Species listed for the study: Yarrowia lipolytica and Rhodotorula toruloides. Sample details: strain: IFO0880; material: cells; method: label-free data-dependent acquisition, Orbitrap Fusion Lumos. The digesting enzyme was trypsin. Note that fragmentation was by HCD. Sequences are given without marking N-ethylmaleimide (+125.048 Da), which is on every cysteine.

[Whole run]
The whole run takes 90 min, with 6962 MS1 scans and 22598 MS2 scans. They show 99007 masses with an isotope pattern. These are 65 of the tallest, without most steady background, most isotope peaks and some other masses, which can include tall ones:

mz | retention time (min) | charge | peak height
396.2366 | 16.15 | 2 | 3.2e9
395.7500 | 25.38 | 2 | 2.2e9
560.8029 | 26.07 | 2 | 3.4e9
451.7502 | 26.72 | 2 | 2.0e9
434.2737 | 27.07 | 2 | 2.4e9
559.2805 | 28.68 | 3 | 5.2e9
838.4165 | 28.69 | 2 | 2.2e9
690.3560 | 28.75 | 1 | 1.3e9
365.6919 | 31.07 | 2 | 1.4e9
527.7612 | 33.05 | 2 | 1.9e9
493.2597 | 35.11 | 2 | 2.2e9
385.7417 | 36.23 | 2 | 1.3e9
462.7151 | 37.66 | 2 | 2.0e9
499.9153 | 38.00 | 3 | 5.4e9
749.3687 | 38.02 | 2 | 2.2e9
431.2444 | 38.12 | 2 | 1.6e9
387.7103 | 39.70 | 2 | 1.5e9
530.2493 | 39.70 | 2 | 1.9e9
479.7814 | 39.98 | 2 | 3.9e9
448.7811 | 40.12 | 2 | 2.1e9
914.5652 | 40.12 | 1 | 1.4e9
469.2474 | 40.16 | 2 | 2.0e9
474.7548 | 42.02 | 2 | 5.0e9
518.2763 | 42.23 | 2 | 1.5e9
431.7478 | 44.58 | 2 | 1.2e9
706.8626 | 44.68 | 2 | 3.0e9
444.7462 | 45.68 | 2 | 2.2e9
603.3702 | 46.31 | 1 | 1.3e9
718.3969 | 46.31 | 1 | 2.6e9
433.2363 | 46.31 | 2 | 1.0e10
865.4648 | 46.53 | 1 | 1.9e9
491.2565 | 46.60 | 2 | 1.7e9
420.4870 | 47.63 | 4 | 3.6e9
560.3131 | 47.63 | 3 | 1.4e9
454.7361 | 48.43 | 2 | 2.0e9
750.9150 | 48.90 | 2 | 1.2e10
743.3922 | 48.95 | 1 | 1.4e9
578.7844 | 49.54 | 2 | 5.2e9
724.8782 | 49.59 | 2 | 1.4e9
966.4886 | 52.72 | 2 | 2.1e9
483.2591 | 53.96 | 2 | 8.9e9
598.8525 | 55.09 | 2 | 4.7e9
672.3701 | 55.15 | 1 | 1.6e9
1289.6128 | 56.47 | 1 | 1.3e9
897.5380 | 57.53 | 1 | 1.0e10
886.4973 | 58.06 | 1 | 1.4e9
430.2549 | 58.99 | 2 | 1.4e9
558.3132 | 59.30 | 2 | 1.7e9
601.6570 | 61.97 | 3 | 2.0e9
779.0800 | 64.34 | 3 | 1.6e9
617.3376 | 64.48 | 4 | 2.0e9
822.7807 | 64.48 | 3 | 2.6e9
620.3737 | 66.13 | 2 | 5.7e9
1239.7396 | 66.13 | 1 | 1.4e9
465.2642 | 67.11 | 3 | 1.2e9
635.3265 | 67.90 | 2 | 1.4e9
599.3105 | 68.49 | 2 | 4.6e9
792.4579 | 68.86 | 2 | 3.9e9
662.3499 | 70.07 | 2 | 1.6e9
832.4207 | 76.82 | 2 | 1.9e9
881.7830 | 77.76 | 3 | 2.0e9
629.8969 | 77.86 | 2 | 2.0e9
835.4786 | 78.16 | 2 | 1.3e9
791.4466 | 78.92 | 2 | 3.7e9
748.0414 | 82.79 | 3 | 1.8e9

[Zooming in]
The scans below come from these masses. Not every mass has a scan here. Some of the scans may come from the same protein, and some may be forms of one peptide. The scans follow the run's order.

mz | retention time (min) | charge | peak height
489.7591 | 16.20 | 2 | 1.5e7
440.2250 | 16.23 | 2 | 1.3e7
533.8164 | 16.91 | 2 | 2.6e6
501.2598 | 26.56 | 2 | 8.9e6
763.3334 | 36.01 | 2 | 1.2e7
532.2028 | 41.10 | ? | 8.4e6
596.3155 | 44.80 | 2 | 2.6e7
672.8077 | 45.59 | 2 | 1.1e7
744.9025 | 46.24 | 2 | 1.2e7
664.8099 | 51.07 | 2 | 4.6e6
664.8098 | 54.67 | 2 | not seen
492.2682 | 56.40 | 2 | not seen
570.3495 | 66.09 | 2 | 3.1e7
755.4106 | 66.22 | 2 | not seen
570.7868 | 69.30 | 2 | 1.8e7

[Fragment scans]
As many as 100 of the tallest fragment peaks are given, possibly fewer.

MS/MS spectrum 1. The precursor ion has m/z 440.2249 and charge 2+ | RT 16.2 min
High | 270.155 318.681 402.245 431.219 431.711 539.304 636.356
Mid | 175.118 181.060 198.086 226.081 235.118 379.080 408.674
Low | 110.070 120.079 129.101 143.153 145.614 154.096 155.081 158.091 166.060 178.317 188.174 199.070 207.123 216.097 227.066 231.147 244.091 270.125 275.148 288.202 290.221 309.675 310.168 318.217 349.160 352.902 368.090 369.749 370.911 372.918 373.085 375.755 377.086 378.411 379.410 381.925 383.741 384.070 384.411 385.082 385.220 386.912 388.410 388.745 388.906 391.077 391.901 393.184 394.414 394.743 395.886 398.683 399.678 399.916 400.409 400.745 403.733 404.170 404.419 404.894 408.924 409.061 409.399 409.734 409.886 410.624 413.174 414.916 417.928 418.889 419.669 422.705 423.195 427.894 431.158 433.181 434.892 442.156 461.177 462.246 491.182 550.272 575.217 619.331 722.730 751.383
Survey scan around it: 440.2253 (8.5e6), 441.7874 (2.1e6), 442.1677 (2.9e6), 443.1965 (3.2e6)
Suggested sequence: QDPHNLR - 99%
Peak labels: 110.070 imm(H), 158.091 y1-17, 175.118 y1, 207.123 internal-PH-28, 216.097 a2, 226.081 b2-18, 227.066 b2-17, 235.118 internal-PH, 244.091 b2, 270.155 y4(2+), 288.202 y2, 310.168 y5-17(2+), 318.681 y5(2+), 349.160 internal-PHN, 385.220 y3-17, 402.245 y3, 431.219 precursor-18(2+), 431.711 precursor-17(2+), 461.177 b4-17, 462.246 internal-PHNL, 539.304 y4, 575.217 b5-17, 619.331 y5-17, 636.356 y5, 751.383 y6

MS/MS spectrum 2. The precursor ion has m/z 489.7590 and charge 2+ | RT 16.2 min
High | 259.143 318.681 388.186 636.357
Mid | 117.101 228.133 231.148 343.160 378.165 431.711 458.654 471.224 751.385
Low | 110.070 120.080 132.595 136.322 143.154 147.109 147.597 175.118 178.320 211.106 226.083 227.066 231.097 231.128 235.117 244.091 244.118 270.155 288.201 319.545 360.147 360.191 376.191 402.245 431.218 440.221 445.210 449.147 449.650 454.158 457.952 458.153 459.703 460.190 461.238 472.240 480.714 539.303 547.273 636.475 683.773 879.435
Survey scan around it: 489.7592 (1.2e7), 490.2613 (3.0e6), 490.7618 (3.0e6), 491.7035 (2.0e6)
Against scan 1, this peptide measures about 99.07 Da heavier. The two peak together, so the shorter may have broken off the longer in the ion source. The peaks in common include that scan's y1, y2, y3, y4, y4(2+), y5, y5(2+) and y6. Shifted by that mass: that scan's b2 to 343.160 (b3 here).
Suggested sequence: VQDPHNLR - 99%
Peak labels: 110.070 imm(H), 175.118 y1, 211.106 b2-17, 228.133 b2, 235.117 internal-PH, 244.091 internal-QD, 270.155 y4(2+), 288.201 y2, 318.681 y5(2+), 343.160 b3, 376.191 y6(2+), 402.245 y3, 431.218 y7-18(2+), 431.711 y7-17(2+), 539.303 y4, 636.357 y5, 751.385 y6, 879.435 y7

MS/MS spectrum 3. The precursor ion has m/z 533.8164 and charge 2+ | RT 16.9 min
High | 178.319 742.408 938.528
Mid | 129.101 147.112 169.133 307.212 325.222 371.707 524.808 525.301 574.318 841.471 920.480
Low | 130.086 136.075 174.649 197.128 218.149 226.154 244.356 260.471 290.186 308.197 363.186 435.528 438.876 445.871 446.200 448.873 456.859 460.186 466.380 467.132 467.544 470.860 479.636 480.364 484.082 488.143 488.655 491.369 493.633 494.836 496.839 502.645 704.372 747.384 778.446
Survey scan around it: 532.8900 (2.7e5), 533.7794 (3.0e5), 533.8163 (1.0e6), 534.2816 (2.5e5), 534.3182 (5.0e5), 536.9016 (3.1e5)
Suggested sequence: KPVPAPTSAAK - 99%
Peak labels: 129.101 y1-18, 130.086 y1-17, 147.112 y1, 169.133 internal-PV-28, 197.128 internal-PV, 218.149 y2, 226.154 b2, 307.212 b3-18, 308.197 b3-17, 325.222 b3, 371.707 y8(2+), 524.808 precursor-18(2+), 525.301 precursor-17(2+), 574.318 y6, 742.408 y8, 778.446 b8, 841.471 y9, 938.528 y10

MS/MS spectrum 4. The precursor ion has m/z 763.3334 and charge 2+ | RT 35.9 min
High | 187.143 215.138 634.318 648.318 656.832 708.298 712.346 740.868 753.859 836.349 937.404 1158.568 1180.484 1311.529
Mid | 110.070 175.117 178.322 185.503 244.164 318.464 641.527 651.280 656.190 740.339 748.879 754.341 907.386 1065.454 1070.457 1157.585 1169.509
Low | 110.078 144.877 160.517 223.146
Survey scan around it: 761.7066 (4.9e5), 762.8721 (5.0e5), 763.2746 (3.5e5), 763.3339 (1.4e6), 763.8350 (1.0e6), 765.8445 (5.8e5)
Suggested sequence: TLMDQTQGSEMER - 99%
Peak labels: 175.117 y1, 187.143 a2, 215.138 b2, 651.280 y5, 708.298 y6, 754.341 precursor-18(2+), 836.349 y7, 937.404 y8, 1065.454 y9, 1180.484 y10, 1311.529 y11

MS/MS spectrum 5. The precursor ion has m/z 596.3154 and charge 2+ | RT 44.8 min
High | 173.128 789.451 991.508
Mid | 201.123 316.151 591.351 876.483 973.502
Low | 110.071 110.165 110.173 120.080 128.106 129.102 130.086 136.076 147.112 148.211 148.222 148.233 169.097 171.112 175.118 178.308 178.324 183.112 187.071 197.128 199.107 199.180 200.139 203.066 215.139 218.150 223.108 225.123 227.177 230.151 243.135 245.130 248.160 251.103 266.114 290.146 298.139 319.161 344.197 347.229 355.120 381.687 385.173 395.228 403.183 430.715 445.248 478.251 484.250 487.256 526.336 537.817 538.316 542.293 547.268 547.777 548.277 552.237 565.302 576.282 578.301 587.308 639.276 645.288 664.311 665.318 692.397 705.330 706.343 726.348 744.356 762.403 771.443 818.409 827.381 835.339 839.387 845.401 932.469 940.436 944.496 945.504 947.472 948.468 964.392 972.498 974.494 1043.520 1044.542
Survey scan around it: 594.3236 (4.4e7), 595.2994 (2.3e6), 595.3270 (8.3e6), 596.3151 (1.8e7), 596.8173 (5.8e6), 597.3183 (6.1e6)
Suggested sequence: TVDSPTPFVTK - 99%
Peak labels: 120.080 imm(F), 129.102 y1-18, 130.086 y1-17, 147.112 y1, 171.112 internal-PT-28, 173.128 a2, 183.112 b2-18, 199.107 internal-PT, 201.123 b2, 203.066 internal-DS, 230.151 y2-18, 245.130 internal-PF, 248.160 y2, 298.139 b3-18, 316.151 b3, 344.197 internal-PFV, 347.229 y3, 385.173 b4-18, 395.228 y7(2+), 403.183 b4, 445.248 internal-TPFV, 487.256 y9-18(2+), 542.293 internal-PTPFV, 587.308 precursor-18(2+), 591.351 y5, 692.397 y6, 771.443 y7-18, 789.451 y7, 845.401 b8, 876.483 y8, 973.502 y9-18, 991.508 y9

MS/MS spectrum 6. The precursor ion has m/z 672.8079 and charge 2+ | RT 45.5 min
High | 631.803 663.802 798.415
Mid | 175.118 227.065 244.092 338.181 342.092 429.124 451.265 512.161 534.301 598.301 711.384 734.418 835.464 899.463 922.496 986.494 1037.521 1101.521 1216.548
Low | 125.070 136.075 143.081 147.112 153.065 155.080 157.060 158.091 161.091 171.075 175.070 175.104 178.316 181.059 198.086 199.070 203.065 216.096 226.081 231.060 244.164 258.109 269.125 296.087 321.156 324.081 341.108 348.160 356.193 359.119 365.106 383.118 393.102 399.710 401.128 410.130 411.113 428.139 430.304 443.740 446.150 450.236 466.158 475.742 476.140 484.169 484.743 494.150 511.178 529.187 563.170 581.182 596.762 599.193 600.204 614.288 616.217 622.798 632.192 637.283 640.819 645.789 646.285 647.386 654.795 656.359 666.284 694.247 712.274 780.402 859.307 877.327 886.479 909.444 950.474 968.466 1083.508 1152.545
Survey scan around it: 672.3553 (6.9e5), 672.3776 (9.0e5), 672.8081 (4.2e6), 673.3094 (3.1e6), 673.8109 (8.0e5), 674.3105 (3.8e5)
Suggested sequence: QDDSTSLM[+15.9949]LYR - 99%
Peak labels: 136.075 imm(Y), 158.091 y1-17, 175.070 internal-DS-28, 175.118 y1, 203.065 internal-DS, 216.096 a2, 226.081 b2-18, 227.065 b2-17, 231.060 internal-DD, 244.092 b2, 321.156 y2-17, 338.181 y2, 341.108 b3-18, 342.092 b3-17, 348.160 internal-SLM[+15.9949], 356.193 y5(2+), 359.119 b3, 399.710 y6(2+), 428.139 b4-18, 429.124 b4-17, 446.150 b4, 450.236 y7(2+), 451.265 y3, 484.743 y8-18(2+), 529.187 b5-18, 534.301 y4-64, 598.301 y4, 616.217 b6-18, 647.386 y5-64, 663.802 precursor-18(2+), 711.384 y5, 734.418 y6-64, 780.402 y6-18, 798.415 y6, 835.464 y7-64, 877.327 b8-17, 899.463 y7, 922.496 y8-64, 986.494 y8, 1037.521 y9-64, 1083.508 y9-18, 1101.521 y9, 1152.545 y10-64, 1216.548 y10

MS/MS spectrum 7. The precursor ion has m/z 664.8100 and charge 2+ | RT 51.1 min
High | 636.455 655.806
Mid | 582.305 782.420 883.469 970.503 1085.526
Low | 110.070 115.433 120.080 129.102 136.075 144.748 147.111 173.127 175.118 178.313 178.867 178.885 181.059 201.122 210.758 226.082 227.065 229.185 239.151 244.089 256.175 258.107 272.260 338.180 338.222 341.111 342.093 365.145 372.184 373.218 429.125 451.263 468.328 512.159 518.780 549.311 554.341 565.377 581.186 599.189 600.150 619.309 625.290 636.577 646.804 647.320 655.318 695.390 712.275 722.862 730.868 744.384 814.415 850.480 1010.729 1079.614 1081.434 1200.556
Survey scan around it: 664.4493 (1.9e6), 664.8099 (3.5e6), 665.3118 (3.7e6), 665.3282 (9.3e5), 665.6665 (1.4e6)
Against scan 6, the neutral mass is about 16.00 Da lighter. The peaks in common include scan 6's b2, y1, y2 and y3. Moved by the same mass: scan 6's y4 to 582.305, y5 to 695.390, y6 to 782.420, y7 to 883.469, y8 to 970.503.
Suggested sequence: QDDSTSLMLYR - 99%
Peak labels: 136.075 imm(Y), 173.127 internal-SL-28, 175.118 y1, 201.122 internal-SL, 226.082 b2-18, 227.065 b2-17, 244.089 b2, 338.180 y2, 341.111 b3-18, 342.093 b3-17, 429.125 b4-17, 451.263 y3, 582.305 y4, 655.806 precursor-18(2+), 695.390 y5, 782.420 y6, 883.469 y7, 970.503 y8, 1085.526 y9, 1200.556 y10

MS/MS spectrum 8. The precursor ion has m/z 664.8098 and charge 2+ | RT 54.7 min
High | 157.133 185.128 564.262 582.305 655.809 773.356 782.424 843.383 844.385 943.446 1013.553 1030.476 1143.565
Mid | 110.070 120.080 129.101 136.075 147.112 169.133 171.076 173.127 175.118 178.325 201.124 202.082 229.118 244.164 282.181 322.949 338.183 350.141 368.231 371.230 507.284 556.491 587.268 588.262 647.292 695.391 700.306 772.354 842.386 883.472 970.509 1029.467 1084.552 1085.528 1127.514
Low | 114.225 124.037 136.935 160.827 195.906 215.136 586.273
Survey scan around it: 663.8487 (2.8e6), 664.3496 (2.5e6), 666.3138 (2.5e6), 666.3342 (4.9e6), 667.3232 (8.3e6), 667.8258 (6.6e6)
The same precursor as scan 7, but 4 min later. Shared peaks include scan 7's y1, y2, y4, y5, y6, y7, y8 and y9.
Suggested sequence: QDDSTSLMLYR - 99%
Peak labels: 136.075 imm(Y), 175.118 y1, 338.183 y2, 582.305 y4, 655.809 precursor-18(2+), 695.391 y5, 782.424 y6, 883.472 y7, 970.509 y8, 1085.528 y9

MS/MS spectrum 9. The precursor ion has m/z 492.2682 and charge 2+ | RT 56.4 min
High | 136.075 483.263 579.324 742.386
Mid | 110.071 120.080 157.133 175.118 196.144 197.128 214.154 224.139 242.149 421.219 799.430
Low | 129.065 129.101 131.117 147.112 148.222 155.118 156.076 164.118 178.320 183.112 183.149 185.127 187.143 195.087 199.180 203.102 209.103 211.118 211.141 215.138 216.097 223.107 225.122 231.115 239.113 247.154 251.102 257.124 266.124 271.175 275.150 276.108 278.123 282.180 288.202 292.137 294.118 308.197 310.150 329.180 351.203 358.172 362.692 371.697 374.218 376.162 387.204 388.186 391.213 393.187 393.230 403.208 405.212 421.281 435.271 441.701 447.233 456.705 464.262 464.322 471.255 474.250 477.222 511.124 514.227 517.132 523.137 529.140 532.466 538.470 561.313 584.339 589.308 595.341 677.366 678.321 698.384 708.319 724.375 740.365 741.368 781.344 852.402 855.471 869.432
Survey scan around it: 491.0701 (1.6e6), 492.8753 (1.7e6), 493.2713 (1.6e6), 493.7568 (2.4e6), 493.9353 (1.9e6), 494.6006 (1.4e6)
Suggested sequence: QLYSGFLR - 99%
Peak labels: 120.080 imm(F), 136.075 imm(Y), 175.118 y1, 214.154 a2, 223.107 internal-YS-28, 224.139 b2-18, 225.122 b2-17, 242.149 b2, 251.102 internal-YS, 271.175 y2-17, 288.202 y2, 362.692 y6-18(2+), 371.697 y6(2+), 387.204 b3-18, 388.186 b3-17, 405.212 b3, 435.271 y3, 483.263 precursor-18(2+), 561.313 y5-18, 579.324 y5, 678.321 b6-18, 724.375 y6-18, 742.386 y6, 855.471 y7

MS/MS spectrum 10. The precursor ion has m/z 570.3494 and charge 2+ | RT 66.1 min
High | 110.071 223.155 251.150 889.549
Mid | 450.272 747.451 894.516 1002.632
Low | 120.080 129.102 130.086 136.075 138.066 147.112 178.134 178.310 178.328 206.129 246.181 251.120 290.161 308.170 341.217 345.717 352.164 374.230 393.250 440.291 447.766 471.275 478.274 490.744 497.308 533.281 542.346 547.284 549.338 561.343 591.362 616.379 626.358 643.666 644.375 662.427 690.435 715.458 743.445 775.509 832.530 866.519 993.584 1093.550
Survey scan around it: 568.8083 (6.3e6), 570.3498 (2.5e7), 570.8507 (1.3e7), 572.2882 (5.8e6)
Suggested sequence: HIGGILVGFVK - 99%
Peak labels: 110.071 imm(H), 120.080 imm(F), 129.102 y1-18, 130.086 y1-17, 147.112 y1, 223.155 a2, 246.181 y2, 251.150 b2, 290.161 b3-18, 308.170 b3, 341.217 internal-IGGI, 345.717 b7(2+), 374.230 b8(2+), 393.250 y3, 447.766 b9(2+), 450.272 y4, 478.274 b5, 549.338 y5, 561.343 precursor-18(2+), 591.362 b6, 662.427 y6, 690.435 b7, 747.451 b8, 775.509 y7, 832.530 y8, 866.519 a9, 889.549 y9, 894.516 b9, 993.584 b10, 1002.632 y10

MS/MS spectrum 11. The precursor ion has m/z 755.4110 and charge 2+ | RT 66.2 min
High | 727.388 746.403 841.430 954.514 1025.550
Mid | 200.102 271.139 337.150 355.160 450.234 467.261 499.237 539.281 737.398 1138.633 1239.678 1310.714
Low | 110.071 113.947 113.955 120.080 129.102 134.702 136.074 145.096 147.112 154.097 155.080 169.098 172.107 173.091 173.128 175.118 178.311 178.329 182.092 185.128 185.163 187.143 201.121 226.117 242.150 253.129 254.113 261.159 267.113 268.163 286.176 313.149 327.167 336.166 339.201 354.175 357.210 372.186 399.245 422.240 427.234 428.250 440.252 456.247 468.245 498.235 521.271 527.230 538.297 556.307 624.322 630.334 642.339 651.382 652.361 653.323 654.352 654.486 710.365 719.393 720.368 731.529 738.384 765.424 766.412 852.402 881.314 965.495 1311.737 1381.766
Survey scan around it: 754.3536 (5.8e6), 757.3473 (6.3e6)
Suggested sequence: QAATLAINPPTAWR - 99%
Peak labels: 145.096 internal-AT-28, 155.080 internal-AT-18, 172.107 a2, 173.091 internal-AT, 175.118 y1, 182.092 b2-18, 185.128 internal-LA, 200.102 b2, 253.129 b3-18, 254.113 b3-17, 268.163 internal-ATL-18, 271.139 b3, 286.176 internal-ATL, 354.175 b4-18, 355.160 b4-17, 357.210 internal-AATL, 372.186 b4, 422.240 internal-INPP, 467.261 b5-18, 468.245 b5-17, 538.297 b6-18, 539.281 b6-17, 556.307 b6, 630.334 y5, 651.382 b7-18, 652.361 b7-17, 710.365 y6-17, 727.388 y6, 746.403 precursor-18(2+), 765.424 b8-18, 766.412 b8-17, 841.430 y7, 954.514 y8, 1025.550 y9, 1138.633 y10, 1239.678 y11, 1310.714 y12, 1381.766 y13

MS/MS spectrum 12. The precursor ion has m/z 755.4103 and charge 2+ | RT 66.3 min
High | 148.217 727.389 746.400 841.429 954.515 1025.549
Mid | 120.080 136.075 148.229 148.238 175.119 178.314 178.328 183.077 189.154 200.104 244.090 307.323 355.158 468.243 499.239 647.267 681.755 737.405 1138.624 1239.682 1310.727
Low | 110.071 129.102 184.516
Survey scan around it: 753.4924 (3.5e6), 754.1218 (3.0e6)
Same precursor as scan 11 and at about the same time. Shared peaks include scan 11's y1, y6, y7, y8, y9, y10, y11 and y12.
Suggested sequence: QAATLAINPPTAWR - 99%
Peak labels: 175.119 y1, 183.077 b2-17, 200.104 b2, 355.158 b4-17, 468.243 b5-17, 727.389 y6, 746.400 precursor-18(2+), 841.429 y7, 954.515 y8, 1025.549 y9, 1138.624 y10, 1239.682 y11, 1310.727 y12

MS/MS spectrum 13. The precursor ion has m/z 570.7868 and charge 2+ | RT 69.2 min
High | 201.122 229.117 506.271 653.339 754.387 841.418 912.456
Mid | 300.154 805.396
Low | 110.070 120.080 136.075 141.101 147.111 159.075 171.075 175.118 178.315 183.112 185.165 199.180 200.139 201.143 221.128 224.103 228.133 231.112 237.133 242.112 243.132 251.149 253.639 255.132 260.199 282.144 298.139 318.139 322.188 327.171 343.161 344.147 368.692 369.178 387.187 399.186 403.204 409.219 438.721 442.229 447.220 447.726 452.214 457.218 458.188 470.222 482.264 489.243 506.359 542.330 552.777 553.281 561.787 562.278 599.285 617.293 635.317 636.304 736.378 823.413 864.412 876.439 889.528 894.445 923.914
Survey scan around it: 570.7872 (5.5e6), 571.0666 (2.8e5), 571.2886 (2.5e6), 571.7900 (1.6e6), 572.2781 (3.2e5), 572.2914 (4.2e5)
Suggested sequence: DLASTFPSFR - 99%
Peak labels: 120.080 imm(F), 159.075 internal-AS, 175.118 y1, 201.122 a2, 229.117 b2, 282.144 b3-18, 300.154 b3, 322.188 y2, 327.171 y5(2+), 368.692 y6-18(2+), 369.178 b4-18, 387.187 b4, 409.219 y3, 447.726 y8-18(2+), 470.222 b5-18, 489.243 y4-17, 506.271 y4, 561.787 precursor-18(2+), 562.278 precursor-17(2+), 617.293 b6-18, 653.339 y5, 736.378 y6-18, 754.387 y6, 823.413 y7-18, 841.418 y7, 894.445 y8-18, 912.456 y8

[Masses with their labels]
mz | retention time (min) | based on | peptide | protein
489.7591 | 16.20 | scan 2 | VQDPHNLR | Putative mitochondrion protein (A0A2T0A778)
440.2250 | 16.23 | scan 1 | QDPHNLR | Putative mitochondrion protein (A0A2T0A778)
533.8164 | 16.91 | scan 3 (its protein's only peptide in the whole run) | KPVPAPTSAAK | Proteophosphoglycan ppg4 (A0A2T0AH28) (rests on one peptide)
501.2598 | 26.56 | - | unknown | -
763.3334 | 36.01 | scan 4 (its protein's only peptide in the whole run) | TLMDQTQGSEMER | Uncharacterized protein (A0A0K3CGD8) (rests on one peptide)
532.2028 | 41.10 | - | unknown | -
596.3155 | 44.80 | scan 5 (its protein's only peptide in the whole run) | TVDSPTPFVTK | BY PROTMAP: gi|472587222|gb|EMS24721.1| heat shock transcription factor [Rhodosporidium toruloides NP11] gi|647401146|emb|CDR47179.1| RHTO0S14e00298g1_1 [Rhodosporidium toruloides] (A0A0K3CAB8) (rests on one peptide)
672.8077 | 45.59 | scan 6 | QDDSTSLM[+15.9949]LYR | Putative mitochondrion protein (A0A2T0A778)
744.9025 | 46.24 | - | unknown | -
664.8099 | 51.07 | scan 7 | QDDSTSLMLYR | Putative mitochondrion protein (A0A2T0A778)
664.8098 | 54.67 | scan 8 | QDDSTSLMLYR | Putative mitochondrion protein (A0A2T0A778)
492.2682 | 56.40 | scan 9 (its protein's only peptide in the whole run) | QLYSGFLR | G-patch domain-containing protein (A0A2S9ZY14) (rests on one peptide)
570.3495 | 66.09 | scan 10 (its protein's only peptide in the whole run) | HIGGILVGFVK | BY PROTMAP: gi|342319080|gb|EGU11031.1| putative Microtubule-associated protein [Rhodotorula glutinis ATCC 204091] (A0A0K3CAH9) (rests on one peptide)
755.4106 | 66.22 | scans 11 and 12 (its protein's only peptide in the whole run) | QAATLAINPPTAWR | enoyl-[acyl-carrier-protein] reductase (A0A0K3CSP3) (rests on one peptide)
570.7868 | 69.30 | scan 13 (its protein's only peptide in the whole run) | DLASTFPSFR | Queuosine 5'-phosphate N-glycosylase/hydrolase (A0A0K3CS85) (rests on one peptide)

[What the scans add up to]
- Scans 1, 2, 6, 7 and 8: 3 peptides of Putative mitochondrion protein (AAT19DRAFT_15424, A0A2T0A778). These scans cover residues 135-142 and 153-163 of its 232 residues.